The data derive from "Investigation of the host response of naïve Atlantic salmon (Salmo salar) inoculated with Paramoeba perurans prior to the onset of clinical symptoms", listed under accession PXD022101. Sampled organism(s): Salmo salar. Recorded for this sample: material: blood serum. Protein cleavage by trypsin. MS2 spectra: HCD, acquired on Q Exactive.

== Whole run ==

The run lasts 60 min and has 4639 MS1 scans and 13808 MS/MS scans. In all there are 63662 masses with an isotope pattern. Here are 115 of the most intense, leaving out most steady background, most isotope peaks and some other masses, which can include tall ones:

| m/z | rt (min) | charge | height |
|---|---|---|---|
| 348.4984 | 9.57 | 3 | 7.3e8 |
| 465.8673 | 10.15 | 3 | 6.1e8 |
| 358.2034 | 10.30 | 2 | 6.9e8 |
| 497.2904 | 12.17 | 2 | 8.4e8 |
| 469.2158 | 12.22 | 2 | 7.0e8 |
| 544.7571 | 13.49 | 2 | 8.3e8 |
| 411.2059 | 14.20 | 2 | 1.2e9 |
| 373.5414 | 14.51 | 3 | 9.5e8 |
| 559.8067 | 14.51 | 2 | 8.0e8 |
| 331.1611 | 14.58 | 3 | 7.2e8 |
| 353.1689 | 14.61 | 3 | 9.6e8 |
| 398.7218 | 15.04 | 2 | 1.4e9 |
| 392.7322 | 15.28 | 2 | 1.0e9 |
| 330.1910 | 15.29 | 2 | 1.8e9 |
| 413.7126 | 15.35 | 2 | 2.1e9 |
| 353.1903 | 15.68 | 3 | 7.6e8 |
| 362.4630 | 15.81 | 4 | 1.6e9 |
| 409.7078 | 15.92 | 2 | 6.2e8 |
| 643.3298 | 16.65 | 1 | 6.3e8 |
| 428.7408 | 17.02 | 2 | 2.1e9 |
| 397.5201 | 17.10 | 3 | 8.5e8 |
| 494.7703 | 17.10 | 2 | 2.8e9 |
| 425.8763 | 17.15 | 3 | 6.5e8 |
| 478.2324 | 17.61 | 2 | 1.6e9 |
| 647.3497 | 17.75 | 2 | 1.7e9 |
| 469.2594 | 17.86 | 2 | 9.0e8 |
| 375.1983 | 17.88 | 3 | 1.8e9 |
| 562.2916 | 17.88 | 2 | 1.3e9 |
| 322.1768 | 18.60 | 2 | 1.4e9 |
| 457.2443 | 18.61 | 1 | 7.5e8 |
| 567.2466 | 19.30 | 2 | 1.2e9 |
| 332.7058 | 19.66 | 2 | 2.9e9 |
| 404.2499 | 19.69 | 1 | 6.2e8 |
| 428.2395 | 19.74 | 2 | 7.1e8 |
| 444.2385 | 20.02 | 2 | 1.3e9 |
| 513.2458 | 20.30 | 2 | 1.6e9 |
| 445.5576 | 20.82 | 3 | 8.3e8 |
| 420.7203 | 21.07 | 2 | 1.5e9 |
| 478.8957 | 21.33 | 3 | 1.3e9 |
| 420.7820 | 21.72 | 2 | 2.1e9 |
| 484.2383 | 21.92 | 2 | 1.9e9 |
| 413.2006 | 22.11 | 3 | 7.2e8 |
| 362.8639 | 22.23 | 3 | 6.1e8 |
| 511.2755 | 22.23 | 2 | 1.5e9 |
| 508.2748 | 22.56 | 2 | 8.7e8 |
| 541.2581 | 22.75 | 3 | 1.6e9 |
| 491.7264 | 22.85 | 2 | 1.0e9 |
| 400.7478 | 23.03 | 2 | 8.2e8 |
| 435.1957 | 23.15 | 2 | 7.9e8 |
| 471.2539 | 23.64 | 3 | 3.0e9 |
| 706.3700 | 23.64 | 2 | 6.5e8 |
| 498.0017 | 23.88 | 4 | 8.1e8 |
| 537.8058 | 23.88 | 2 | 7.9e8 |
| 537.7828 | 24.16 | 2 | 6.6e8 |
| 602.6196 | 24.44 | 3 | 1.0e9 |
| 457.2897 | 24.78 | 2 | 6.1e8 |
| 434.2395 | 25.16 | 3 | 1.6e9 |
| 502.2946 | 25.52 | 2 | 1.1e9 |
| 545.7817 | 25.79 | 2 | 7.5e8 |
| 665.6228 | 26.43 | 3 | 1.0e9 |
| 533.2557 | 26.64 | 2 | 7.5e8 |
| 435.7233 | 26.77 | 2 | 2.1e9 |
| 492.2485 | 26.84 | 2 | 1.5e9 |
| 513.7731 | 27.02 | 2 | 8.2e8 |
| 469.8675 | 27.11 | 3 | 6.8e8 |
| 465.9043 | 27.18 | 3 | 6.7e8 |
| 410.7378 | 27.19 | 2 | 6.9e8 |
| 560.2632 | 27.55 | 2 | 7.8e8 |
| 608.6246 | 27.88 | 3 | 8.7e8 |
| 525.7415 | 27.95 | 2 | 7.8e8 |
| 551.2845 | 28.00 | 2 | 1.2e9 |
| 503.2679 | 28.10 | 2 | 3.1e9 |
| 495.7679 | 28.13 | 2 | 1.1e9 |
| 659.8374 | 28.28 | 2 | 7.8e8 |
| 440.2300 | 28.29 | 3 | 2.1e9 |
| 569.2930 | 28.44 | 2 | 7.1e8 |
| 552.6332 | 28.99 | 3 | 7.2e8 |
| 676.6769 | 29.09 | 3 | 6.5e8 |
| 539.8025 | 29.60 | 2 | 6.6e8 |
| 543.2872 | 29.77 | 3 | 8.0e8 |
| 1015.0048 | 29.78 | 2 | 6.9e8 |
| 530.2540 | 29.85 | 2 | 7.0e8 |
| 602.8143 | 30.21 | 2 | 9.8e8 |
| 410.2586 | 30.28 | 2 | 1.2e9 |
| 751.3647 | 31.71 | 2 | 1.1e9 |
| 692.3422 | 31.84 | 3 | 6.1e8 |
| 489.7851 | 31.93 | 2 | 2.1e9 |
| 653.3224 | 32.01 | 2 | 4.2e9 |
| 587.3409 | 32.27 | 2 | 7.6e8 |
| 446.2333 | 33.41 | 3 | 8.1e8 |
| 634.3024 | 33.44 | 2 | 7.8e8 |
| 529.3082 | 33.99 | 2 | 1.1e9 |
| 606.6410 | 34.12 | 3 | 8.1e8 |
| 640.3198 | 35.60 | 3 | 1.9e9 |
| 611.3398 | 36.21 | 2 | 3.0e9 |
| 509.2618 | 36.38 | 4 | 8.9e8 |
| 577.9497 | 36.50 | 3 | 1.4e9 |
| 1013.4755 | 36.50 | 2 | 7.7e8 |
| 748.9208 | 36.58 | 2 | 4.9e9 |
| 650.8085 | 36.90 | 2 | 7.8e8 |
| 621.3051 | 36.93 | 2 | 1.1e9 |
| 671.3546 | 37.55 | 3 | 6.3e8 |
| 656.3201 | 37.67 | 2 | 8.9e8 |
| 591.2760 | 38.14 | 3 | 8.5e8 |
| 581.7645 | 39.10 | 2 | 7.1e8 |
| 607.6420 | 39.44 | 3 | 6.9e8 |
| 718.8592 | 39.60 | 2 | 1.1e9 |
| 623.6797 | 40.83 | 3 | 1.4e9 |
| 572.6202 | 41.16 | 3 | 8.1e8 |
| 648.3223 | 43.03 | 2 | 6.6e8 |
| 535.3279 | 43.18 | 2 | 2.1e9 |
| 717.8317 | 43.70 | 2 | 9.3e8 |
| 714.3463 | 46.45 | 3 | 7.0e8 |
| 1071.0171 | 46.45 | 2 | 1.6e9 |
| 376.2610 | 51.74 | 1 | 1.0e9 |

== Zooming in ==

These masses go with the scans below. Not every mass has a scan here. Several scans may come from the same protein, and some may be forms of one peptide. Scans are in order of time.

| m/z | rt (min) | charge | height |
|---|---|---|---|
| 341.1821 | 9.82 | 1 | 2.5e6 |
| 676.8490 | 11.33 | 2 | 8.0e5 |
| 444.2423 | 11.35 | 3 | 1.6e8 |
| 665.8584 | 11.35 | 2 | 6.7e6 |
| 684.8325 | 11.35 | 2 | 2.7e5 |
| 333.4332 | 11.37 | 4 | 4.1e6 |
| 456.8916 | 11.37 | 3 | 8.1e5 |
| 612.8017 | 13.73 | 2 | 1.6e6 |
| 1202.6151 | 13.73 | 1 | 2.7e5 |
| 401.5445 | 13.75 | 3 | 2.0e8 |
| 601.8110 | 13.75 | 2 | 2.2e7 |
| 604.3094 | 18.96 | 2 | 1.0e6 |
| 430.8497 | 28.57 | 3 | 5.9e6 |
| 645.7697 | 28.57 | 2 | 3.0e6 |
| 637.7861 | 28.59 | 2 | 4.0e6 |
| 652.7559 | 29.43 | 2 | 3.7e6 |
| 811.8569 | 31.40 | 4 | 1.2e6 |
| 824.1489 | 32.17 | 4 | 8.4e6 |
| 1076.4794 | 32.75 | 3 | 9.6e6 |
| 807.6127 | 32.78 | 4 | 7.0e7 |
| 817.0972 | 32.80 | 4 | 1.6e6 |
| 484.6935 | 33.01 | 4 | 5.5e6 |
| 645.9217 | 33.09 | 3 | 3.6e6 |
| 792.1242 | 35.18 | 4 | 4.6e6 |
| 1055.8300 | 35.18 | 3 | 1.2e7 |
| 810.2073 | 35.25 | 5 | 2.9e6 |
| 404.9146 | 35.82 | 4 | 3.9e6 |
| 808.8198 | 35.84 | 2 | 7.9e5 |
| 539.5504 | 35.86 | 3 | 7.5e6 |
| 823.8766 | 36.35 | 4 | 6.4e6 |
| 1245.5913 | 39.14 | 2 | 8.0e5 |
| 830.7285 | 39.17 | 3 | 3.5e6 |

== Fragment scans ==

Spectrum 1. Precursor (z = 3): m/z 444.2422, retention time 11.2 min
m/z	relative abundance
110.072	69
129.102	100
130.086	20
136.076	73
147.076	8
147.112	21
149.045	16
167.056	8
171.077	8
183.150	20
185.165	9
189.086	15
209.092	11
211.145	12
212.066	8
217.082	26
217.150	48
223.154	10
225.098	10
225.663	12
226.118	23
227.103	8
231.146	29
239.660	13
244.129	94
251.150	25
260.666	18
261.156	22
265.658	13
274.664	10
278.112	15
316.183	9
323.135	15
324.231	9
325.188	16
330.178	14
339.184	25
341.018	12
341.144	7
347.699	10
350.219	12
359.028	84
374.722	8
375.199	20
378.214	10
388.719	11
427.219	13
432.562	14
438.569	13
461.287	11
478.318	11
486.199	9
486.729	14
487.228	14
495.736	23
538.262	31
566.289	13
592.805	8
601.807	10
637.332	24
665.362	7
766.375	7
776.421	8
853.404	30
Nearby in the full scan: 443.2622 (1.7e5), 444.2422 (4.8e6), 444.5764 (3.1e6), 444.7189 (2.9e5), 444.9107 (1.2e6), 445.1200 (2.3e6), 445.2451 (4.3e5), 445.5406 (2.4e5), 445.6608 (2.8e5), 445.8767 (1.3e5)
First choice: KVLHSEVYNNK
Confidence: near certain, 99%
Identified fragments:
- 147.11: y1
- 261.16: y2
- 375.20: y3
- 538.26: y4
- 637.33: y5
- 766.38: y6
- 853.40: y7
- 495.74: y8++
- 601.81: y10++
- 478.32: b4
- 239.66: b4++
- 347.70: b6++
- 592.81: b10++
- 129.10: y1-H2O
- 130.09: y1-NH3
- 244.13: y2-NH3
- 486.73: y8-H2O++
- 487.23: y8-NH3++
- 211.15: b2-NH3
- 324.23: b3-NH3
- 461.29: b4-NH3
- 231.15: b4-NH3++
- 274.66: b5-NH3++
- 339.18: b6-NH3++
- 776.42: b7-NH3
- 388.72: b7-NH3++
- 438.57: parent-NH3+++
- 189.09: internal SE-CO
- 217.08: internal SE
- 223.15: internal LH-CO
- 225.10: internal HS
- 251.15: internal LH
- 278.11: internal YN
- 350.22: internal VLH
- 110.07: imm(H)
- 136.08: imm(Y)

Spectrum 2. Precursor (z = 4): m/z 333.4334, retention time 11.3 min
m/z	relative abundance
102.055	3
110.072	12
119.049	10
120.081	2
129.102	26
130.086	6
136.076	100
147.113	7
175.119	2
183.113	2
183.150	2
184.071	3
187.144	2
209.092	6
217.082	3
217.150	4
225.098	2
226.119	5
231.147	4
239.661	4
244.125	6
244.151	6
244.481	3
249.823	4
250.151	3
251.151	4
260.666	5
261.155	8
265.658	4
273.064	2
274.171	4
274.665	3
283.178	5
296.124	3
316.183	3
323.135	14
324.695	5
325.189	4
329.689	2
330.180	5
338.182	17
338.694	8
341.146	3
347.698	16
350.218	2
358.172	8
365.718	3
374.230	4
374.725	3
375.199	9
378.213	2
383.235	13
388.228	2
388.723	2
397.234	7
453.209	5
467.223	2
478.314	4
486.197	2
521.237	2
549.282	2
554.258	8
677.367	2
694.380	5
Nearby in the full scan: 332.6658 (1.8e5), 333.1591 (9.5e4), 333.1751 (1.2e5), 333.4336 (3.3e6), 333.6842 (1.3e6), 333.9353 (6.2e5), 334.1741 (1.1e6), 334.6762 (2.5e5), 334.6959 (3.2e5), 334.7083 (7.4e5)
Same neutral mass as scan 1, at another charge and at about the same time. The peaks in common include scan 1's b4, b4++, b6++, y1, y2 and y3.
First choice: KVLHSEVYNNK
Confidence: near certain, 99%
Identified fragments:
- 147.11: y1
- 261.16: y2
- 375.20: y3
- 478.31: b4
- 239.66: b4++
- 283.18: b5++
- 347.70: b6++
- 397.23: b7++
- 129.10: y1-H2O
- 130.09: y1-NH3
- 358.17: y3-NH3
- 521.24: y4-NH3
- 231.15: b4-NH3++
- 274.17: b5-H2O++
- 274.67: b5-NH3++
- 677.37: b6-NH3
- 338.69: b6-H2O++
- 388.23: b7-H2O++
- 388.72: b7-NH3++
- 217.08: internal SE
- 225.10: internal HS
- 251.15: internal LH
- 338.18: internal LHS
- 350.22: internal VLH
- 453.21: internal HSEV
- 467.22: internal LHSE
- 102.06: imm(E)
- 110.07: imm(H)
- 136.08: imm(Y)

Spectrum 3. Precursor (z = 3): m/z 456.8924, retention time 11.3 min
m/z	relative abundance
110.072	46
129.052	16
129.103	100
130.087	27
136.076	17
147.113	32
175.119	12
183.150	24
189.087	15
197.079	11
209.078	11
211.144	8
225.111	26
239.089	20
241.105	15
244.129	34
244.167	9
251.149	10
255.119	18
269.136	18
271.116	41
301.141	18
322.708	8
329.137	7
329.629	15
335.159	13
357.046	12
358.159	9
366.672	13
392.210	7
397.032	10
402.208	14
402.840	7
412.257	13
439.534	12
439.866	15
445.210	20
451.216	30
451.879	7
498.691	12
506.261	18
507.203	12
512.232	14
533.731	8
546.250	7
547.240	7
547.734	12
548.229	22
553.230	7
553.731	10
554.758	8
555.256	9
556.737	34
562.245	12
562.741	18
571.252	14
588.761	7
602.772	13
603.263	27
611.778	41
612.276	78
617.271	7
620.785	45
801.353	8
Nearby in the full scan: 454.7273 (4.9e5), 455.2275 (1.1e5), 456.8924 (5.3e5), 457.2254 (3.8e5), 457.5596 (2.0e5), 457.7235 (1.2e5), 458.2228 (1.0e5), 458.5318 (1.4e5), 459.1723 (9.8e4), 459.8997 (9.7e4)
Against scan 1, this peptide measures about 37.95 Da heavier. Recurring here: that scan's y1. Moved by the same mass, divided by the ion's charge: that scan's b6++ to 366.67, b10++ to 611.78, y10++ to 620.79.
First choice: KVLHSEVYNNK plus a potassium ion in place of a proton (+37.956 Da), site not determined
Confidence: very likely, 90%
Identified fragments:
- 147.11: y1
- 571.25: y9++
- 620.79: y10++
- 366.67: b6++
- 554.76: b9++
- 611.78: b10++
- 129.10: y1-H2O
- 130.09: y1-NH3
- 244.13: y2-NH3
- 562.25: y9-H2O++
- 562.74: y9-NH3++
- 612.28: y10-NH3++
- 211.14: b2-NH3
- 358.16: b6-NH3++
- 546.25: b9-NH3++
- 602.77: b10-H2O++
- 603.26: b10-NH3++
- 451.22: parent-NH3+++
- 251.15: internal LH
- 110.07: imm(H)
- 136.08: imm(Y)
- 555.26: b9++ M+1

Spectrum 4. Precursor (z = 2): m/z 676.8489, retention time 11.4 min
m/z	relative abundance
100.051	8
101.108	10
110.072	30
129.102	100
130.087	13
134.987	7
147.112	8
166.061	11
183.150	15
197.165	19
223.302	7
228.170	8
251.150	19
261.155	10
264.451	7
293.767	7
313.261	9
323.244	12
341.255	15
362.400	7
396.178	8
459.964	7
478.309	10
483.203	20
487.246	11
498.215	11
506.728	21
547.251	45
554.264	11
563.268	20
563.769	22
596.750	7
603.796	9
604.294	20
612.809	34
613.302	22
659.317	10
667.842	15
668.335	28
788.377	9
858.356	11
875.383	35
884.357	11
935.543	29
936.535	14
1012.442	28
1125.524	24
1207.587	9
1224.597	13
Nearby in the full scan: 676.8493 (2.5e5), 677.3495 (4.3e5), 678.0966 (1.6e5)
Compared with scan 1, the neutral mass is about 21.98 Da heavier. Recurring here: scan 1's b4, y1 and y2. Moved by the same mass, divided by the ion's charge: scan 1's b10++ to 603.80, y7 to 875.38, y8++ to 506.73, y10++ to 612.81.
First choice: KVLHSEVYNNK + a sodium ion in place of a proton (+21.982 Da) (site open)
Confidence: very likely, 90%
Identified fragments:
- 147.11: y1
- 261.16: y2
- 875.38: y7
- 1012.44: y8
- 506.73: y8++
- 1125.52: y9
- 563.27: y9++
- 1224.60: y10
- 612.81: y10++
- 228.17: b2
- 341.26: b3
- 478.31: b4
- 603.80: b10++
- 129.10: y1-H2O
- 130.09: y1-NH3
- 858.36: y7-NH3
- 498.22: y8-NH3++
- 554.26: y9-H2O++
- 1207.59: y10-NH3
- 604.29: y10-NH3++
- 323.24: b3-H2O
- 101.11: a1
- 313.26: a3
- 667.84: parent-H2O++
- 668.34: parent-NH3++
- 251.15: internal LH
- 110.07: imm(H)
- 563.77: y9++ M+1

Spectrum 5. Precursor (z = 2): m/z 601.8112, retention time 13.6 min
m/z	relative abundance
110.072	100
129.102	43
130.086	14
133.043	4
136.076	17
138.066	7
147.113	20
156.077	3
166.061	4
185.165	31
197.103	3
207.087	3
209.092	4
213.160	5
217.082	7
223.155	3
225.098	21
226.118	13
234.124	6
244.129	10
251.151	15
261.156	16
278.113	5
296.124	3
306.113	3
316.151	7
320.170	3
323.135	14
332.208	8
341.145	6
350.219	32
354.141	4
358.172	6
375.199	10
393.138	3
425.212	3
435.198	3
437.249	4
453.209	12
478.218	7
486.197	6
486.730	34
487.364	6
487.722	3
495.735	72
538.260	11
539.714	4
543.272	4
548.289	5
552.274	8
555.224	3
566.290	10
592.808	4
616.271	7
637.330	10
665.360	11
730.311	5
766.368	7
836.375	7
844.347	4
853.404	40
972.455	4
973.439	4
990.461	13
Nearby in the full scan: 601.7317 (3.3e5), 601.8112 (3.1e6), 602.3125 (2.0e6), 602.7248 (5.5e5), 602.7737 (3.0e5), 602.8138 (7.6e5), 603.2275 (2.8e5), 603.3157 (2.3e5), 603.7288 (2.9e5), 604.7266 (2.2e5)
Compared with scan 2, the neutral mass is about 128.10 Da lighter. Shared peaks include that scan's y1, y2 and y3. Shifted by that mass: that scan's b4 to 350.22 (b3 here).
First choice: VLHSEVYNNK
Confidence: near certain, 99%
Identified fragments:
- 147.11: y1
- 261.16: y2
- 375.20: y3
- 538.26: y4
- 637.33: y5
- 766.37: y6
- 853.40: y7
- 990.46: y8
- 495.74: y8++
- 552.27: y9++
- 213.16: b2
- 350.22: b3
- 437.25: b4
- 566.29: b5
- 665.36: b6
- 129.10: y1-H2O
- 130.09: y1-NH3
- 244.13: y2-NH3
- 358.17: y3-NH3
- 836.38: y7-NH3
- 972.46: y8-H2O
- 973.44: y8-NH3
- 486.73: y8-H2O++
- 543.27: y9-H2O++
- 332.21: b3-H2O
- 548.29: b5-H2O
- 185.17: a2
- 592.81: parent-H2O++
- 197.10: internal HS-CO
- 207.09: internal HS-H2O
- 217.08: internal SE
- 223.16: internal LH-CO
- 225.10: internal HS
- 251.15: internal LH
- 278.11: internal YN
- 316.15: internal SEV
- 354.14: internal HSE
- 453.21: internal HSEV
- 110.07: imm(H)
- 136.08: imm(Y)

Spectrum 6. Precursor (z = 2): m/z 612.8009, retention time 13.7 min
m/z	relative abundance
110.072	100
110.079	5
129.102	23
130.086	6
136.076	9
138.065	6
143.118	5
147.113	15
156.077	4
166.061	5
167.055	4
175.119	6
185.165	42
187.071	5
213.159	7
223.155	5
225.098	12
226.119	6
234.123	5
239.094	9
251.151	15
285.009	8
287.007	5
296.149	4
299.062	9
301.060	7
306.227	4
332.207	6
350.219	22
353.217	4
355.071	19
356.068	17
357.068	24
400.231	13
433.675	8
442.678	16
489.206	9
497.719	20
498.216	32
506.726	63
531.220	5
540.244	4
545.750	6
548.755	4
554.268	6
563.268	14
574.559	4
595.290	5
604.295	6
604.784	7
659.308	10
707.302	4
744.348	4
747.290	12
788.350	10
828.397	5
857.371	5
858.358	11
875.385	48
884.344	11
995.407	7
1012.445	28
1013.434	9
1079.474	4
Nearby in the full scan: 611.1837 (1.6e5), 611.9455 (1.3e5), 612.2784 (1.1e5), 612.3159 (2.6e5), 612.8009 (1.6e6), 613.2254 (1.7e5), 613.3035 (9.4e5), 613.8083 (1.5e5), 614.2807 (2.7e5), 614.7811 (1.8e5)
Relative to scan 5, this peptide measures about 21.98 Da heavier. The peaks in common include scan 5's b2, b3 and y1. Moved by the same mass, divided by the ion's charge: that scan's y6 to 788.35, y7 to 875.39, y8 to 1012.45, y8++ to 506.73, y9++ to 563.27.
First choice: VLHSEVYNNK with a sodium ion in place of a proton (+21.982 Da); the site is not settled
Confidence: very likely, 90%
Identified fragments:
- 147.11: y1
- 788.35: y6
- 875.39: y7
- 1012.45: y8
- 506.73: y8++
- 563.27: y9++
- 213.16: b2
- 350.22: b3
- 129.10: y1-H2O
- 130.09: y1-NH3
- 857.37: y7-H2O
- 858.36: y7-NH3
- 497.72: y8-H2O++
- 498.22: y8-NH3++
- 554.27: y9-H2O++
- 332.21: b3-H2O
- 185.17: a2
- 604.30: parent-NH3++
- 223.16: internal LH-CO
- 225.10: internal HS
- 251.15: internal LH
- 489.21: internal LHSE(na)
- 110.07: imm(H)
- 136.08: imm(Y)

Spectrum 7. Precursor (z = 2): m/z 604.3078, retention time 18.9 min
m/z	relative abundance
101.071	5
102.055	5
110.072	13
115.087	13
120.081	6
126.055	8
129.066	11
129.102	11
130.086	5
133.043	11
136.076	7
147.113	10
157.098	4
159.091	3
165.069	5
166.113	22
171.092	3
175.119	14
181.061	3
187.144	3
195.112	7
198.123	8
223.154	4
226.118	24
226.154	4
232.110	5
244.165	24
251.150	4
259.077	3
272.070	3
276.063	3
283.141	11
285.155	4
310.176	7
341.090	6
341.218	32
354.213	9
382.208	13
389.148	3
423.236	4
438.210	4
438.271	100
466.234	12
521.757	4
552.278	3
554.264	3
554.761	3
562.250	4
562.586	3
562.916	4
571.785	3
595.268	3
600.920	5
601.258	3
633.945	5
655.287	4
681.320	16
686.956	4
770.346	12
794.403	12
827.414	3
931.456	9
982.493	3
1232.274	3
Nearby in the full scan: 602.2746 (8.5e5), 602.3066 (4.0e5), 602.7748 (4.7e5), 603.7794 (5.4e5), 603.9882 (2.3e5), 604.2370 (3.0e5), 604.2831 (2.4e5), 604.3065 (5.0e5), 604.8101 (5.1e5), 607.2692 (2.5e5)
First choice: PQGVIC(cam)DPPPK
Confidence: near certain, 99%
Identified fragments:
- 147.11: y1
- 244.17: y2
- 341.22: y3
- 438.27: y4
- 982.49: y9
- 226.12: b2
- 283.14: b3
- 382.21: b4
- 770.35: b7
- 129.10: y1-H2O
- 130.09: y1-NH3
- 226.15: y2-H2O
- 198.12: a2
- 354.21: a4
- 157.10: internal GV
- 195.11: internal PP
- 276.06: internal C(cam)D
- 285.16: internal QGV
- 389.15: internal IC(cam)D
- 101.07: imm(Q)
- 133.04: imm(C(cam))

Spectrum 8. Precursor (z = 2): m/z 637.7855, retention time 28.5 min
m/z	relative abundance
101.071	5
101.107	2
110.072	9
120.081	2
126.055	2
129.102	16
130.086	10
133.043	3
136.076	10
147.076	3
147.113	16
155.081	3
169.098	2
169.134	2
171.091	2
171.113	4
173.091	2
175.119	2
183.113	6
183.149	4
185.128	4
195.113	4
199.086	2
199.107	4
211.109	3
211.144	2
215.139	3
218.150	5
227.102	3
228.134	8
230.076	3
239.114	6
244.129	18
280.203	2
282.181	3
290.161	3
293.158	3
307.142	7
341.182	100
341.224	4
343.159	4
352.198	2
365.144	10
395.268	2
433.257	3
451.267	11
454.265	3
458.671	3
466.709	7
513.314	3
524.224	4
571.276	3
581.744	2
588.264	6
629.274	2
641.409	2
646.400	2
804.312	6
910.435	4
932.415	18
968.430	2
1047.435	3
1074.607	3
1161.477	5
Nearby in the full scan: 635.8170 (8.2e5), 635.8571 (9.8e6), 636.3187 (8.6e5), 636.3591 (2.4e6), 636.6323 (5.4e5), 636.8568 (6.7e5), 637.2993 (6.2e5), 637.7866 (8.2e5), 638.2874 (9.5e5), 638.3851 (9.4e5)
First choice: INDPLTYEC(cam)K plus a sodium ion in place of a proton (+21.982 Da), site not determined
Confidence: very likely, 90%
Identified fragments:
- 147.11: y1
- 307.14: y2
- 910.44: y7
- 1047.44: y8
- 524.22: y8++
- 1161.48: y9
- 228.13: b2
- 365.14: b3
- 968.43: b8
- 129.10: y1-H2O
- 130.09: y1-NH3
- 211.11: b2-NH3
- 629.27: parent-NH3++
- 101.11: imm(K)
- 133.04: imm(C(cam))
- 136.08: imm(Y)

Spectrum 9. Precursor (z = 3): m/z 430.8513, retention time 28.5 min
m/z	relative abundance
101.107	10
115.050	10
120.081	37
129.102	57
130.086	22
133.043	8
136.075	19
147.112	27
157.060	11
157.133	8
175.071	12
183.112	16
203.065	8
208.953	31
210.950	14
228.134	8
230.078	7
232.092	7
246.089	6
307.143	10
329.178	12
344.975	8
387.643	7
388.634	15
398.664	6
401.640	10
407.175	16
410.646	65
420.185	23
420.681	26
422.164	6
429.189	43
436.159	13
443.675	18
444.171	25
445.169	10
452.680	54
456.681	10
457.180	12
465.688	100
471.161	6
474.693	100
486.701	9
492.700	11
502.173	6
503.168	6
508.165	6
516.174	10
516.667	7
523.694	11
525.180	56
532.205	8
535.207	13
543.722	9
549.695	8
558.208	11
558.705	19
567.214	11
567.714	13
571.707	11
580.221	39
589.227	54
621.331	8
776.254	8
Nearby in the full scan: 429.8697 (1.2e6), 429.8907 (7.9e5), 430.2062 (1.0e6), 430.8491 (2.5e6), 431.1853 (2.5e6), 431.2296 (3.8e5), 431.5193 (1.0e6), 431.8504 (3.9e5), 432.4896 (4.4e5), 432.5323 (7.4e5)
Relative to scan 8, the neutral mass is about 15.98 Da heavier. The peaks in common include that scan's b2, y1 and y2. Moved by the same mass, divided by the ion's charge: scan 8's y8++ to 532.21.
First choice: INDPLTYEC(cam)K and a potassium ion in place of a proton (+37.956 Da), position not fixed by the fragments
Confidence: very likely, 90%
Identified fragments:
- 147.11: y1
- 307.14: y2
- 474.69: y7++
- 532.21: y8++
- 589.23: y9++
- 228.13: b2
- 129.10: y1-H2O
- 130.09: y1-NH3
- 465.69: y7-H2O++
- 523.69: y8-NH3++
- 580.22: y9-H2O++
- 101.11: imm(K)
- 133.04: imm(C(cam))
- 136.08: imm(Y)

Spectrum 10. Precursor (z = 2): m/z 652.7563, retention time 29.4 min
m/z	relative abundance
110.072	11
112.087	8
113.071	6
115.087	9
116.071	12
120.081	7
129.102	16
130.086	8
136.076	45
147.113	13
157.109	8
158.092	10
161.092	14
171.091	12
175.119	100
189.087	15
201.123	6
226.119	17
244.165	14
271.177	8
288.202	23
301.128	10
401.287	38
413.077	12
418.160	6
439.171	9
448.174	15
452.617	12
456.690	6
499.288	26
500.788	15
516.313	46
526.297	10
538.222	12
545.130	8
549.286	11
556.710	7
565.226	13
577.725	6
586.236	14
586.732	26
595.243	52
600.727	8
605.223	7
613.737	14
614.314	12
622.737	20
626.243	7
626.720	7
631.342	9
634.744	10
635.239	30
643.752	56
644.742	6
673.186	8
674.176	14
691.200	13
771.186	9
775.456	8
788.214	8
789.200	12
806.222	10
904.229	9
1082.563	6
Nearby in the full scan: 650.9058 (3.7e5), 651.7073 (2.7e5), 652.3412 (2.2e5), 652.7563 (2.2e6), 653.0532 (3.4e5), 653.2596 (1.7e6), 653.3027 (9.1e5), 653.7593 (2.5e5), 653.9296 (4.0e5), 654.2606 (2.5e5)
First choice: no reliable match

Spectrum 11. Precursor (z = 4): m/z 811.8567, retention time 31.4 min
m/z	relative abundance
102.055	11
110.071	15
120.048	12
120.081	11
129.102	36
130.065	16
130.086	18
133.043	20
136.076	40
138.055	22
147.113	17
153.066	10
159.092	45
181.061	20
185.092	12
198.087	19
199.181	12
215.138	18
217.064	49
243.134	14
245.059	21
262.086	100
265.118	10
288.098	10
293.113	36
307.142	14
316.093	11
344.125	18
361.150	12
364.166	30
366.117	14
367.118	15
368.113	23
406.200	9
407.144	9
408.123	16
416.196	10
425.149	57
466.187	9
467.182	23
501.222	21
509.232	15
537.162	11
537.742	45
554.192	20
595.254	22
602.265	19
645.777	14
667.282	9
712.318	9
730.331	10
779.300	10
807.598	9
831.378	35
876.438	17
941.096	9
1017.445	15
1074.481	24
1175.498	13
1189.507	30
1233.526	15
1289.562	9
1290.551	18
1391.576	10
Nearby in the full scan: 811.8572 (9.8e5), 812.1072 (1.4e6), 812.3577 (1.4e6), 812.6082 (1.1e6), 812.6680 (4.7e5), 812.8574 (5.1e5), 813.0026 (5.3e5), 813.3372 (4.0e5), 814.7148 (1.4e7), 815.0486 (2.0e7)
First choice: M(ox)NYELLDSNARPTATC(cam)TTN(deam)GWTQTHGC(cam)K
Confidence: near certain, 99%
Identified fragments:
- 147.11: y1
- 307.14: y2
- 364.17: y3
- 501.22: y4
- 602.27: y5
- 730.33: y6
- 831.38: y7
- 416.20: y7++
- 1017.45: y8
- 509.23: y8++
- 1074.48: y9
- 537.74: y9++
- 1189.51: y10
- 595.25: y10++
- 1290.55: y11
- 645.78: y11++
- 1391.58: y12
- 1175.50: y21++
- 1289.56: y23++
- 262.09: b2
- 425.15: b3
- 554.19: b4
- 667.28: b5
- 129.10: y1-H2O
- 130.09: y1-NH3
- 712.32: y6-H2O
- 198.09: b2-CH4SO
- 245.06: b2-NH3
- 361.15: b3-CH4SO
- 407.14: b3-H2O
- 408.12: b3-NH3
- 537.16: b4-NH3
- 120.05: a1
- 807.60: parent-NH3++++
- 215.14: internal EL-CO
- 243.13: internal EL
- 265.12: internal YE-CO
- 293.11: internal YE
- 406.20: internal YEL
- 102.06: imm(E)
- 110.07: imm(H)
- 133.04: imm(C(cam))
- 136.08: imm(Y)
- 159.09: imm(W)

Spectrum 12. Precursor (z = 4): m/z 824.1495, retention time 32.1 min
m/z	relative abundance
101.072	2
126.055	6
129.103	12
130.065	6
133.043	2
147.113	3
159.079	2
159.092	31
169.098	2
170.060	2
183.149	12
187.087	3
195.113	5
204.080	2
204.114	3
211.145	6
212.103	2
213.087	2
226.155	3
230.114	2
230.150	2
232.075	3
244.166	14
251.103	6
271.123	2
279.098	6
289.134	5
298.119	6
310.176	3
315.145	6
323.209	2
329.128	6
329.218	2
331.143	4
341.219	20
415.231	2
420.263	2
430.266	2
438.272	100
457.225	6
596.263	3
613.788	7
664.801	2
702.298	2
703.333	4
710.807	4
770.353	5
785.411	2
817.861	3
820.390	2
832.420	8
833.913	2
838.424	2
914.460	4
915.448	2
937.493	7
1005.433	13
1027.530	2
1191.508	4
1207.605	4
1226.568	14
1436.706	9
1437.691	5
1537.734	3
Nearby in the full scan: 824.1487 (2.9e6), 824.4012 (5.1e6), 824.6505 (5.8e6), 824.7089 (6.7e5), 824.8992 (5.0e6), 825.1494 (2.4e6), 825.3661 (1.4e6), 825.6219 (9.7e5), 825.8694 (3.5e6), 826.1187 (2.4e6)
Relative to scan 7, the neutral mass is about 2085.97 Da heavier. The peaks in common include scan 7's y1, y2, y3 and y4.
First choice: KTVTC(cam)NDGEWQTPLPAC(cam)KPQGVIC(cam)DPPPK
Confidence: very likely, 90%
Identified fragments:
- 147.11: y1
- 244.17: y2
- 341.22: y3
- 438.27: y4
- 1207.61: y11
- 832.42: y15++
- 937.49: y17++
- 230.15: b2
- 329.22: b3
- 430.27: b4
- 1005.43: b9
- 1191.51: b10
- 596.26: b10++
- 710.81: b12++
- 129.10: y1-H2O
- 226.16: y2-H2O
- 323.21: y3-H2O
- 420.26: y4-H2O
- 702.30: b12-NH3++
- 169.10: internal PA
- 183.15: internal PL-CO
- 195.11: internal PP
- 204.08: internal AC(cam)-CO
- 211.15: internal PL
- 212.10: internal QT-H2O
- 213.09: internal DP
- 230.11: internal QT
- 232.08: internal AC(cam)
- 289.13: internal C(cam)K
- 315.15: internal WQ
- 329.13: internal PAC(cam)
- 457.23: internal PAC(cam)K
- 101.07: imm(Q)
- 133.04: imm(C(cam))
- 159.09: imm(W)

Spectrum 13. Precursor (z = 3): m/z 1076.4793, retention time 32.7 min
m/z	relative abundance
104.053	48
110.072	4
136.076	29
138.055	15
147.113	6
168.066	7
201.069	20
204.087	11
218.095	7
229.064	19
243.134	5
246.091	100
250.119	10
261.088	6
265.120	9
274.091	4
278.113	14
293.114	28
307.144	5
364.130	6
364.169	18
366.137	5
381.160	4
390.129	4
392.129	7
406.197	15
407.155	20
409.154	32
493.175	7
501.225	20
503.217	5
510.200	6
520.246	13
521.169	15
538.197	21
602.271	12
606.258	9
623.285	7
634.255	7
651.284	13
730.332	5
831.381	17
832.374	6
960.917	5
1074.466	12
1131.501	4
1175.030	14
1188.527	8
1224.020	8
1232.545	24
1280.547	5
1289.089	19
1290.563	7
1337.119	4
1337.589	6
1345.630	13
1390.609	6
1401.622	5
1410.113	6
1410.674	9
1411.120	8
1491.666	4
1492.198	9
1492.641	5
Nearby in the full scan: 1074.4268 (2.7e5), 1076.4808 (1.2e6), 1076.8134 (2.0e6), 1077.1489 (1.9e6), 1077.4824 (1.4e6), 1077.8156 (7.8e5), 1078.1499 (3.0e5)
Against scan 11, the neutral mass is about 16.98 Da lighter. Recurring here: scan 11's y1, y2, y3, y4, y5, y6, y7 and y9.
First choice: MNYELLDSNARPTATC(cam)TTNGWTQTHGC(cam)K
Confidence: near certain, 99%
Identified fragments:
- 147.11: y1
- 307.14: y2
- 364.17: y3
- 501.23: y4
- 602.27: y5
- 730.33: y6
- 831.38: y7
- 1074.47: y9
- 1188.53: y10
- 1390.61: y12
- 960.92: y17++
- 1131.50: y20++
- 1175.03: y21++
- 1232.55: y22++
- 1289.09: y23++
- 1345.63: y24++
- 1491.67: y26++
- 246.09: b2
- 409.15: b3
- 538.20: b4
- 651.28: b5
- 1224.02: y22-NH3++
- 1337.12: y24-NH3++
- 1401.62: y25-NH3++
- 229.06: b2-NH3
- 392.13: b3-NH3
- 521.17: b4-NH3
- 634.26: b5-NH3
- 1290.56: b11-NH3
- 218.10: a2
- 381.16: a3
- 510.20: a4
- 623.29: a5
- 243.13: internal EL
- 250.12: internal NY-CO
- 265.12: internal YE-CO
- 278.11: internal NY
- 293.11: internal YE
- 406.20: internal YEL
- 407.16: internal NYE
- 104.05: imm(M)
- 110.07: imm(H)
- 136.08: imm(Y)

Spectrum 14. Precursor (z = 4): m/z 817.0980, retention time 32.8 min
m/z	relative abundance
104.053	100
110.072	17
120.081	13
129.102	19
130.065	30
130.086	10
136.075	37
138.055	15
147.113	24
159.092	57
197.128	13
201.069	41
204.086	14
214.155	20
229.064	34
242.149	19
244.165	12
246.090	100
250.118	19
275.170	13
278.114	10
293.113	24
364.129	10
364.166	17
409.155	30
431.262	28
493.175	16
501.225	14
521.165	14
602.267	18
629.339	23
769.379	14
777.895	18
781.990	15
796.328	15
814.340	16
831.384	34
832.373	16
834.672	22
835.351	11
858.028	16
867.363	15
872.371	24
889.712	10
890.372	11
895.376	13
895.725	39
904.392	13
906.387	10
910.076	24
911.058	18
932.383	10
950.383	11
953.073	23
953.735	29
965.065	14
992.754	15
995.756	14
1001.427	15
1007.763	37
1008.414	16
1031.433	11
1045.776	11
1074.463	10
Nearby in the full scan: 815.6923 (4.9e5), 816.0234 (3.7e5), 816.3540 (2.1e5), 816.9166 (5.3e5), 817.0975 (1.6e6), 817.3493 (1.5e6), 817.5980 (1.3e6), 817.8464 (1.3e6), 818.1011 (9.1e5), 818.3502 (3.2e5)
First choice: MNYELLDSNARPTATC(cam)TTNGWTQTHGC(cam)K, carrying a calcium ion in place of two protons (+37.947 Da) at an undetermined site
Confidence: toss-up, 40%
Identified fragments:
- 147.11: y1
- 364.17: y3
- 501.23: y4
- 602.27: y5
- 831.38: y7
- 1074.46: y9
- 834.67: y22+++
- 872.37: y23+++
- 910.08: y24+++
- 953.07: y25+++
- 246.09: b2
- 409.16: b3
- 129.10: y1-H2O
- 130.09: y1-NH3
- 814.34: y7-NH3
- 229.06: b2-NH3
- 521.17: b4-NH3
- 250.12: internal NY-CO
- 278.11: internal NY
- 293.11: internal YE
- 104.05: imm(M)
- 110.07: imm(H)
- 136.08: imm(Y)
- 159.09: imm(W)

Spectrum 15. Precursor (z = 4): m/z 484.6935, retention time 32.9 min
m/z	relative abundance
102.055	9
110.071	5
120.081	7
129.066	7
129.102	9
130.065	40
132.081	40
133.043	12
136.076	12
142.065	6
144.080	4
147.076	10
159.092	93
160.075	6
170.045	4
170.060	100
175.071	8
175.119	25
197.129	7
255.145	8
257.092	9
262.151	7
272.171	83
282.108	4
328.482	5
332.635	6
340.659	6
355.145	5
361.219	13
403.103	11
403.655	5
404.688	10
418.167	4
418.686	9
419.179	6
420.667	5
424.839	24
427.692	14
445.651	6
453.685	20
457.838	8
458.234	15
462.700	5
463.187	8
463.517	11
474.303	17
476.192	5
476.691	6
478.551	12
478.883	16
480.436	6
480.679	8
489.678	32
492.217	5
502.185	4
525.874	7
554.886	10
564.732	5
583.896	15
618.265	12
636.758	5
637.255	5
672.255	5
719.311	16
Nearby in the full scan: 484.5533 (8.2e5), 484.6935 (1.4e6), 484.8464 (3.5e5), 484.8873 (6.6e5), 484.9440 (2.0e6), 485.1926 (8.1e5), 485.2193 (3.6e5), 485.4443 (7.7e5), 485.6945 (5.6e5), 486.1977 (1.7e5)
First choice: WSSSTDC(cam)ELITC(cam)GEPR, carrying a calcium ion in place of two protons (+37.947 Da) at an undetermined site
Confidence: toss-up, 40%
Identified fragments:
- 175.12: y1
- 272.17: y2
- 458.23: y4
- 618.27: y5
- 719.31: y6
- 636.76: y10++
- 255.15: y2-NH3
- 480.44: parent-NH3++++
- 102.06: imm(E)
- 133.04: imm(C(cam))
- 159.09: imm(W)
- 637.26: y10++ M+1

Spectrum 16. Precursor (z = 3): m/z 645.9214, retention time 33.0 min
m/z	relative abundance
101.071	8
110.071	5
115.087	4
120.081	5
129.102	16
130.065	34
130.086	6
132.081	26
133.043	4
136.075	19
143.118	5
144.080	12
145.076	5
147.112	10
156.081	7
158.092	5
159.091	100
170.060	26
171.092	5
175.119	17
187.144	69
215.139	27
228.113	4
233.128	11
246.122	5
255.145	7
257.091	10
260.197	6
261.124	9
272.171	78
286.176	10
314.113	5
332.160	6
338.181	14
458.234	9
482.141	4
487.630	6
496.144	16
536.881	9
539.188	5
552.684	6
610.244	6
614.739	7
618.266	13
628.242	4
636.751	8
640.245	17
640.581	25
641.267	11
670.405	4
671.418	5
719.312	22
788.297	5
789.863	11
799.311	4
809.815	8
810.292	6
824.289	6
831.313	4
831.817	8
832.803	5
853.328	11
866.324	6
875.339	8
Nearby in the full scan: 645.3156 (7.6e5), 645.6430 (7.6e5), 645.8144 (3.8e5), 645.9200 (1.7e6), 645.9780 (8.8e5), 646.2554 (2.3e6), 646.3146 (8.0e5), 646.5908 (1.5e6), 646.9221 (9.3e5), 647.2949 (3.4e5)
First choice: WSSSTDC(cam)ELITC(cam)GEPR + a calcium ion in place of two protons (+37.947 Da) (site open)
Confidence: very likely, 90%
Identified fragments:
- 175.12: y1
- 272.17: y2
- 458.23: y4
- 618.27: y5
- 719.31: y6
- 636.75: y10++
- 788.30: y13++
- 831.82: y14++
- 875.34: y15++
- 824.29: b7
- 158.09: y1-NH3
- 255.15: y2-NH3
- 628.24: y10-NH3++
- 866.32: y15-H2O++
- 246.12: a2
- 640.25: parent-NH3+++
- 133.04: imm(C(cam))
- 159.09: imm(W)
- 640.58: parent-NH3+++ M+1

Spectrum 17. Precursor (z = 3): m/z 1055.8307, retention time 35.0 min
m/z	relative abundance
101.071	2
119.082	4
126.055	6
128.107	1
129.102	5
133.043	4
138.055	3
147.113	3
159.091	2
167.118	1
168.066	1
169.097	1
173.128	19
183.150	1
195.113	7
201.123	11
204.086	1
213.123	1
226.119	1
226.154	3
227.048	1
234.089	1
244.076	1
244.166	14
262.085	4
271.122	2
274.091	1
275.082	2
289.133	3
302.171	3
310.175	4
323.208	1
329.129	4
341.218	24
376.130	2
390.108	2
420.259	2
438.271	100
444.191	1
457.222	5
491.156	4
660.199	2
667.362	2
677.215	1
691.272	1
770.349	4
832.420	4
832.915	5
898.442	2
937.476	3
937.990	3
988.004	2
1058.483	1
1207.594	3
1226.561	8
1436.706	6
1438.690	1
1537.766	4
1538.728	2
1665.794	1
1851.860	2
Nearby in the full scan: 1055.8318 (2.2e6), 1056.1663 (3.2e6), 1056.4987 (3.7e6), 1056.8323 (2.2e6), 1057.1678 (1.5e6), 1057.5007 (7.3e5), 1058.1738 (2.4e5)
Relative to scan 12, this peptide measures about 128.10 Da lighter. The peaks in common include scan 12's y1, y2, y3, y4 and y15++. Shifted by that mass: that scan's b3 to 201.12 (b2 here), b4 to 302.17 (b3 here).
First choice: TVTC(cam)NDGEWQTPLPAC(cam)KPQGVIC(cam)DPPPK
Confidence: very likely, 90%
Identified fragments:
- 147.11: y1
- 244.17: y2
- 341.22: y3
- 438.27: y4
- 832.42: y15++
- 988.00: y18++
- 201.12: b2
- 302.17: b3
- 691.27: b6
- 129.10: y1-H2O
- 226.15: y2-H2O
- 323.21: y3-H2O
- 420.26: y4-H2O
- 444.19: b4-H2O
- 173.13: a2
- 167.12: internal PP-CO
- 169.10: internal PA
- 195.11: internal PP
- 226.12: internal PQ
- 234.09: internal TC(cam)-CO
- 244.08: internal TC(cam)-H2O
- 262.09: internal TC(cam)
- 275.08: internal C(cam)N
- 289.13: internal C(cam)K
- 329.13: internal PAC(cam)
- 376.13: internal TC(cam)N
- 390.11: internal C(cam)ND
- 457.22: internal PAC(cam)K
- 491.16: internal TC(cam)ND
- 667.36: internal PLPAC(cam)K
- 101.07: imm(Q)
- 133.04: imm(C(cam))
- 159.09: imm(W)
- 832.92: y15++ M+1

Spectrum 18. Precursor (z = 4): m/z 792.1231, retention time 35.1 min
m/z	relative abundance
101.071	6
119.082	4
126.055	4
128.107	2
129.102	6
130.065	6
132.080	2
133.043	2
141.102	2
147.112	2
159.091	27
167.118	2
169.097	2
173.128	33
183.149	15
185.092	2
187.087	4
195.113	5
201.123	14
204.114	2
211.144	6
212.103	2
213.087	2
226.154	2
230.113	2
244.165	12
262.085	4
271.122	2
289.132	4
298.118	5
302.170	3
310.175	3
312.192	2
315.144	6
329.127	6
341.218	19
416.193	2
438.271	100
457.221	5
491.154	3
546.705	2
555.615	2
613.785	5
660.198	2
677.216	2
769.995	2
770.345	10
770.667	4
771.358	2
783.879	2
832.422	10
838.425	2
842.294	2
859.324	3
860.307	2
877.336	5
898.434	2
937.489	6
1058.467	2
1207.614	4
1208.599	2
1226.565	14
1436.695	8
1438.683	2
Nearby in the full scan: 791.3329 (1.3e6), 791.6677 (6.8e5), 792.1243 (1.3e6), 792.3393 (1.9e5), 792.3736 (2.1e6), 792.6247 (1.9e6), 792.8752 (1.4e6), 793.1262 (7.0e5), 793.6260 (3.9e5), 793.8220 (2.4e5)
Same neutral mass as scan 17, at another charge and at about the same time. The peaks in common include that scan's b2, b3, y1, y2, y3, y4 and y15++.
First choice: TVTC(cam)NDGEWQTPLPAC(cam)KPQGVIC(cam)DPPPK
Confidence: very likely, 90%
Identified fragments:
- 147.11: y1
- 244.17: y2
- 341.22: y3
- 438.27: y4
- 1207.61: y11
- 832.42: y15++
- 937.49: y17++
- 201.12: b2
- 302.17: b3
- 877.34: b8
- 129.10: y1-H2O
- 226.15: y2-H2O
- 859.32: b8-H2O
- 860.31: b8-NH3
- 173.13: a2
- 141.10: internal PA-CO
- 167.12: internal PP-CO
- 169.10: internal PA
- 183.15: internal PL-CO
- 185.09: internal DP-CO
- 195.11: internal PP
- 211.14: internal PL
- 212.10: internal QT-H2O
- 213.09: internal DP
- 230.11: internal QT
- 262.09: internal TC(cam)
- 289.13: internal C(cam)K
- 312.19: internal TPL
- 315.14: internal WQ
- 329.13: internal PAC(cam)
- 416.19: internal WQT
- 457.22: internal PAC(cam)K
- 491.15: internal TC(cam)ND
- 101.07: imm(Q)
- 133.04: imm(C(cam))
- 159.09: imm(W)

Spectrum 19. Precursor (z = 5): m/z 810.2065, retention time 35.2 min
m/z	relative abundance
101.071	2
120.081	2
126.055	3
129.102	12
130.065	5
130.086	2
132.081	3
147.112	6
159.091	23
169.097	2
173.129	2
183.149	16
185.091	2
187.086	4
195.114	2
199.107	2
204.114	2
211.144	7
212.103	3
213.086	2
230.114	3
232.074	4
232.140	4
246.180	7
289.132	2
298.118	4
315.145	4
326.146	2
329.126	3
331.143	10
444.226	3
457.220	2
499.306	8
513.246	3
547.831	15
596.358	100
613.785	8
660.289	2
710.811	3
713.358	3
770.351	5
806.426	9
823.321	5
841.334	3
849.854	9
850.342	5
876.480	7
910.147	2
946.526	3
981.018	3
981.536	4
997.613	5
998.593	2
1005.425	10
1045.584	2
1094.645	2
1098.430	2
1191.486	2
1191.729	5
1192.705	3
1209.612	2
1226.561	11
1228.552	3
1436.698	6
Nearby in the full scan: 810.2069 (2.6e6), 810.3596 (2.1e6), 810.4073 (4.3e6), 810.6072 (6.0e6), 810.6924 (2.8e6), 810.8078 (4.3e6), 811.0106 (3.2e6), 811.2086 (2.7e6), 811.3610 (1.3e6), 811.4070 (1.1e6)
Relative to scan 12, this peptide measures about 753.43 Da heavier. The peaks in common include that scan's b9, b10, b12++ and y1. Moved by the same mass: that scan's y2 to 997.61 (y9 here), y3 to 1094.65 (y10 here).
First choice: KTVTC(cam)NDGEWQTPLPAC(cam)KPQGVIC(cam)DPPPKVENAIVK
Confidence: very likely, 90%
Identified fragments:
- 147.11: y1
- 246.18: y2
- 997.61: y9
- 499.31: y9++
- 1094.65: y10
- 547.83: y10++
- 1191.73: y11
- 596.36: y11++
- 981.02: y18++
- 806.43: y22+++
- 876.48: y24+++
- 910.15: y25+++
- 1005.43: b9
- 1191.49: b10
- 660.29: b11++
- 710.81: b12++
- 129.10: y1-H2O
- 130.09: y1-NH3
- 169.10: internal PA
- 183.15: internal PL-CO
- 185.09: internal DP-CO
- 195.11: internal PP
- 199.11: internal TP
- 211.14: internal PL
- 212.10: internal QT-H2O
- 213.09: internal DP
- 230.11: internal QT
- 232.07: internal AC(cam)
- 289.13: internal C(cam)K
- 315.15: internal WQ
- 329.13: internal PAC(cam)
- 457.22: internal PAC(cam)K
- 513.25: internal WQTP
- 101.07: imm(Q)
- 159.09: imm(W)

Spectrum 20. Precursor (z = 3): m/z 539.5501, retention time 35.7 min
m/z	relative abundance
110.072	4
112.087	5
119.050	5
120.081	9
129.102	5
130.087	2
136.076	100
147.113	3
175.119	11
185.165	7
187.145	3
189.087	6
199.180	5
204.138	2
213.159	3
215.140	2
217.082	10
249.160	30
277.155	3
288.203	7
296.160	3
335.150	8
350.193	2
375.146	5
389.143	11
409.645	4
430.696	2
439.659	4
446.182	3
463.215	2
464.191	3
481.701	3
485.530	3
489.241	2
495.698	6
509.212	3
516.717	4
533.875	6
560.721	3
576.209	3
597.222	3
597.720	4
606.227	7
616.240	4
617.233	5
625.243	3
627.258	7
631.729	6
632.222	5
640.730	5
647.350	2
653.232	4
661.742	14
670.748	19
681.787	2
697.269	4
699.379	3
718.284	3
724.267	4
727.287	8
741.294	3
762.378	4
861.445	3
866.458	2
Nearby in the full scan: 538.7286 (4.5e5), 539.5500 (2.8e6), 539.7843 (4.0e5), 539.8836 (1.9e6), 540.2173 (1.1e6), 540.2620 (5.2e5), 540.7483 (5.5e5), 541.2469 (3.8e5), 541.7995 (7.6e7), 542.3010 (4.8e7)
First choice: YIEGFEVNYEC(cam)R plus a calcium ion in place of two protons (+37.947 Da), site not determined
Confidence: very likely, 90%
Identified fragments:
- 175.12: y1
- 335.15: y2
- 464.19: y3
- 627.26: y4
- 741.29: y5
- 606.23: y9++
- 670.75: y10++
- 727.29: y11++
- 277.16: b2
- 463.22: b4
- 446.18: y3-H2O
- 724.27: y5-NH3
- 597.22: y9-H2O++
- 597.72: y9-NH3++
- 661.74: y10-H2O++
- 718.28: y11-H2O++
- 249.16: a2
- 533.88: parent-NH3+++
- 112.09: imm(R-NH3)
- 120.08: imm(F)
- 136.08: imm(Y)

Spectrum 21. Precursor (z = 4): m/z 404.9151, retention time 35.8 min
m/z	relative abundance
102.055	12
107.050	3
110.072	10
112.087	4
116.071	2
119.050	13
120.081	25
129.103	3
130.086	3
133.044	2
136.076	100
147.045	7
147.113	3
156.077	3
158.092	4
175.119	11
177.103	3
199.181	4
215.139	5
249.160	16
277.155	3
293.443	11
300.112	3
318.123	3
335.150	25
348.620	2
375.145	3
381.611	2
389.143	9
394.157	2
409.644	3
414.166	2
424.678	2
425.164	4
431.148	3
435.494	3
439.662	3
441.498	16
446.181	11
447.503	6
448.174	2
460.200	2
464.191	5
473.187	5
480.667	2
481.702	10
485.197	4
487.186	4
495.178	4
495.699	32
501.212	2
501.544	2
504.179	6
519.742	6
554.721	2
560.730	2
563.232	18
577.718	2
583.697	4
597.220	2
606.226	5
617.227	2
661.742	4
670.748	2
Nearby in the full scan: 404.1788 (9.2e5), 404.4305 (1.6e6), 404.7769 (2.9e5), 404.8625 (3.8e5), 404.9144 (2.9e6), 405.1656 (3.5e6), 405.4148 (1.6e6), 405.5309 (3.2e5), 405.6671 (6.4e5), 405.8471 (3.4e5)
The same neutral mass as scan 20, in a different charge state and at about the same time. Shared peaks include that scan's b2, y1, y2, y3, y9++ and y10++.
First choice: YIEGFEVNYEC(cam)R with a calcium ion in place of two protons (+37.947 Da) (unlocalised)
Confidence: very likely, 90%
Identified fragments:
- 175.12: y1
- 335.15: y2
- 464.19: y3
- 504.18: y7++
- 577.72: y8++
- 606.23: y9++
- 670.75: y10++
- 277.16: b2
- 158.09: y1-NH3
- 318.12: y2-NH3
- 446.18: y3-H2O
- 495.18: y7-H2O++
- 597.22: y9-H2O++
- 661.74: y10-H2O++
- 249.16: a2
- 102.06: imm(E)
- 112.09: imm(R-NH3)
- 120.08: imm(F)
- 133.04: imm(C(cam))
- 136.08: imm(Y)

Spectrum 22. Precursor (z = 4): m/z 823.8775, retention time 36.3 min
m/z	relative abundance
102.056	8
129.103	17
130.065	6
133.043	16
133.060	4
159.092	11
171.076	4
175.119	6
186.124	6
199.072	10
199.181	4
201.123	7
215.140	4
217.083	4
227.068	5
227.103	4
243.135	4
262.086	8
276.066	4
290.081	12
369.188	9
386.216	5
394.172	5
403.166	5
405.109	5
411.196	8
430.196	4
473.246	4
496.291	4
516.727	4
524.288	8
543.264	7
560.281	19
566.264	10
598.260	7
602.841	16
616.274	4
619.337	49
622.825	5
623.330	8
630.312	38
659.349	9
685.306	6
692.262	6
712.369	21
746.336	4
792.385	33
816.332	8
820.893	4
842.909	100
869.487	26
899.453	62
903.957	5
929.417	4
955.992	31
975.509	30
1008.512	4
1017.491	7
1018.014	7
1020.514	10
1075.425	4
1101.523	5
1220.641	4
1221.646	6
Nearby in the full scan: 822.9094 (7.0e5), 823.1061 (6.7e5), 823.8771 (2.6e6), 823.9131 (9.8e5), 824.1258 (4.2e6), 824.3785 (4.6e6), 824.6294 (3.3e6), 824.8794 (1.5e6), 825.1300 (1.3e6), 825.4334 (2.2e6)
First choice: EDGKWSSSTDC(cam)ELITC(cam)GEPRDPLVSSPNR
Confidence: near certain, 99%
Identified fragments:
- 175.12: y1
- 386.22: y3
- 473.25: y4
- 560.28: y5
- 659.35: y6
- 869.49: y8
- 619.34: y11++
- 712.37: y13++
- 792.39: y14++
- 842.91: y15++
- 899.45: y16++
- 955.99: y17++
- 1020.51: y18++
- 430.20: b4
- 616.27: b5
- 369.19: y3-NH3
- 1220.64: y11-NH3
- 227.07: b2-H2O
- 598.26: b5-H2O
- 1075.43: b10-H2O
- 102.06: a1
- 217.08: a2
- 186.12: internal GK
- 215.14: internal IT
- 227.10: internal EP
- 243.14: internal EL
- 262.09: internal TC(cam)
- 276.07: internal DC(cam)
- 290.08: internal C(cam)E
- 403.17: internal C(cam)EL
- 405.11: internal DC(cam)E
- 133.04: imm(C(cam))
- 159.09: imm(W)

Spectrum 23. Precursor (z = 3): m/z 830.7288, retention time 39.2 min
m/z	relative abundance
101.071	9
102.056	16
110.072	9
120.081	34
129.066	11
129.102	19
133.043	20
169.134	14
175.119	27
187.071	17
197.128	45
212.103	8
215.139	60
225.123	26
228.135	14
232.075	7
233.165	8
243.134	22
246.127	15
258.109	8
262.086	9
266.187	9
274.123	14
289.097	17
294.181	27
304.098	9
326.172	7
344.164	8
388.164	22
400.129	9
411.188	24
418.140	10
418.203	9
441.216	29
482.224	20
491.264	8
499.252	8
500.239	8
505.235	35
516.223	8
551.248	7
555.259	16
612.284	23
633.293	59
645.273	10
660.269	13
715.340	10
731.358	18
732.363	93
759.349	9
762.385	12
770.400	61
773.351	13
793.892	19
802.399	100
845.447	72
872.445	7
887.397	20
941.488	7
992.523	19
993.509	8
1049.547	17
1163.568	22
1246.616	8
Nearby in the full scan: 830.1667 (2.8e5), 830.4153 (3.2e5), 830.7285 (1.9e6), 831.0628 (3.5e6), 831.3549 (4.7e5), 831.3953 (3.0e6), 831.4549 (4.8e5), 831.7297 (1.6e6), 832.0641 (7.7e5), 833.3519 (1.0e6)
First choice: EIEGAC(cam)INPPVM(ox)NGFIVQSNER
Confidence: near certain, 99%
Identified fragments:
- 175.12: y1
- 418.20: y3
- 505.24: y4
- 633.29: y5
- 732.36: y6
- 845.45: y7
- 992.52: y8
- 1049.55: y9
- 1163.57: y10
- 802.40: y14++
- 243.13: b2
- 500.24: b5
- 660.27: b6
- 773.35: b7
- 887.40: b8
- 715.34: y6-NH3
- 1246.62: y11-CH4SO
- 770.40: y14-CH4SO++
- 793.89: y14-NH3++
- 225.12: b2-H2O
- 411.19: b4-H2O
- 482.22: b5-H2O
- 102.06: a1
- 215.14: a2
- 129.07: internal GA
- 169.13: internal PV-CO
- 187.07: internal EG
- 197.13: internal PV
- 212.10: internal NP
- 228.14: internal IN
- 232.08: internal AC(cam)
- 246.13: internal C(cam)I-CO
- 258.11: internal EGA
- 262.09: internal M(ox)N
- 274.12: internal C(cam)I
- 289.10: internal GAC(cam)
- 294.18: internal PPV
- 344.16: internal PVM(ox)
- 388.16: internal C(cam)IN
- 418.14: internal EGAC(cam)
- 441.22: internal PPVM(ox)
- 555.26: internal PPVM(ox)N
- 612.28: internal PPVM(ox)NG
- 101.07: imm(Q)
- 120.08: imm(F)
- 133.04: imm(C(cam))

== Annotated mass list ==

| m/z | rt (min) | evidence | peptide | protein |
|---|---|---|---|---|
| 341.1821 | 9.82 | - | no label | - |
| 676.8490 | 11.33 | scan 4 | KVLHSEVYNNK with a sodium ion in place of a proton (+21.982 Da); the site is not settled | Complement factor H (A0ABM3CBC1) |
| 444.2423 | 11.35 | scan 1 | KVLHSEVYNNK | Complement factor H (A0ABM3CBC1) |
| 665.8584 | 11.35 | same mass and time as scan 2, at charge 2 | KVLHSEVYNNK | Complement factor H (A0ABM3CBC1) |
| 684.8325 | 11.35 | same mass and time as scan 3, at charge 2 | KVLHSEVYNNK plus a potassium ion in place of a proton (+37.956 Da), site not determined | Complement factor H (A0ABM3CBC1) |
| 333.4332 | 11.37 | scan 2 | KVLHSEVYNNK | Complement factor H (A0ABM3CBC1) |
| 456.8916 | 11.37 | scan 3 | KVLHSEVYNNK with a potassium ion in place of a proton (+37.956 Da) (unlocalised) | Complement factor H (A0ABM3CBC1) |
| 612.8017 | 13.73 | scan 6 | VLHSEVYNNK with a sodium ion in place of a proton (+21.982 Da); the site is not settled | Complement factor H (A0ABM3CBC1) |
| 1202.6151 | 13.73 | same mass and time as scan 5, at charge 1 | VLHSEVYNNK | Complement factor H (A0ABM3CBC1) |
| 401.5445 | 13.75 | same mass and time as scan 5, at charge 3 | VLHSEVYNNK | Complement factor H (A0ABM3CBC1) |
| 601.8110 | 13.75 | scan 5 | VLHSEVYNNK | Complement factor H (A0ABM3CBC1) |
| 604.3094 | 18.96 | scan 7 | PQGVIC(cam)DPPPK | Complement factor H (A0ABM3CBC1) |
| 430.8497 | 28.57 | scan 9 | INDPLTYEC(cam)K, carrying a potassium ion in place of a proton (+37.956 Da) at an undetermined site | Complement factor H (A0ABM3CBC1) |
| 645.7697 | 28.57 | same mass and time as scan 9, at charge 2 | INDPLTYEC(cam)K with a potassium ion in place of a proton (+37.956 Da); the site is not settled | Complement factor H (A0ABM3CBC1) |
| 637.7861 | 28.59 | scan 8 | INDPLTYEC(cam)K with a sodium ion in place of a proton (+21.982 Da); the site is not settled | Complement factor H (A0ABM3CBC1) |
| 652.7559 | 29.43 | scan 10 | no label | - |
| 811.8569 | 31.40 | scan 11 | M(ox)NYELLDSNARPTATC(cam)TTN(deam)GWTQTHGC(cam)K | Complement factor H (A0ABM3CBC1) |
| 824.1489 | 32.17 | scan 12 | KTVTC(cam)NDGEWQTPLPAC(cam)KPQGVIC(cam)DPPPK | Complement factor H (A0ABM3CBC1) |
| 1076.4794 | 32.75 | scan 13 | MNYELLDSNARPTATC(cam)TTNGWTQTHGC(cam)K | Complement factor H (A0ABM3CBC1) |
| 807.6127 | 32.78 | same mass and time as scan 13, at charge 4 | MNYELLDSNARPTATC(cam)TTNGWTQTHGC(cam)K | Complement factor H (A0ABM3CBC1) |
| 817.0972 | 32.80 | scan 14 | MNYELLDSNARPTATC(cam)TTNGWTQTHGC(cam)K plus a calcium ion in place of two protons (+37.947 Da), site not determined (only a guess) | Complement factor H (A0ABM3CBC1), if the peptide is right |
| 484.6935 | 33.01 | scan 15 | WSSSTDC(cam)ELITC(cam)GEPR and a calcium ion in place of two protons (+37.947 Da), position not fixed by the fragments (only a guess) | Complement factor H (A0ABM3CBC1), if the peptide is right |
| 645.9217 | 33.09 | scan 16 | WSSSTDC(cam)ELITC(cam)GEPR and a calcium ion in place of two protons (+37.947 Da), position not fixed by the fragments | Complement factor H (A0ABM3CBC1) |
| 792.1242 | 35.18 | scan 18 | TVTC(cam)NDGEWQTPLPAC(cam)KPQGVIC(cam)DPPPK | Complement factor H (A0ABM3CBC1) |
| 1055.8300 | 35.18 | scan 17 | TVTC(cam)NDGEWQTPLPAC(cam)KPQGVIC(cam)DPPPK | Complement factor H (A0ABM3CBC1) |
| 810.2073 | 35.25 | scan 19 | KTVTC(cam)NDGEWQTPLPAC(cam)KPQGVIC(cam)DPPPKVENAIVK | Complement factor H (A0ABM3CBC1) |
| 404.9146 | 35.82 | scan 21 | YIEGFEVNYEC(cam)R with a calcium ion in place of two protons (+37.947 Da) (unlocalised) | Complement factor H (A0ABM3CBC1) |
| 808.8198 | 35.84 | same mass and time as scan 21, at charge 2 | YIEGFEVNYEC(cam)R, carrying a calcium ion in place of two protons (+37.947 Da) at an undetermined site | Complement factor H (A0ABM3CBC1) |
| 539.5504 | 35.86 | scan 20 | YIEGFEVNYEC(cam)R plus a calcium ion in place of two protons (+37.947 Da), site not determined | Complement factor H (A0ABM3CBC1) |
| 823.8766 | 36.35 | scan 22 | EDGKWSSSTDC(cam)ELITC(cam)GEPRDPLVSSPNR | Complement factor H (A0ABM3CBC1) |
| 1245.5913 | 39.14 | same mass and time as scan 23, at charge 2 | EIEGAC(cam)INPPVM(ox)NGFIVQSNER | Complement factor H (A0ABM3CBC1) |
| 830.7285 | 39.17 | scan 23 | EIEGAC(cam)INPPVM(ox)NGFIVQSNER | Complement factor H (A0ABM3CBC1) |

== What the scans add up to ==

- Scans 1, 2, 3, 4, 5, 6, 7, 8, 9, 11, 12, 13, 16, 17, 18, 19, 20, 21, 22 and 23: 12 peptides of Complement factor H (LOC106595673, A0ABM3CBC1). These scans cover residues 321-349, 414-473, 531-541, 557-592 and 599-610 of its 825 residues. Scans 14 and 15 may belong here too.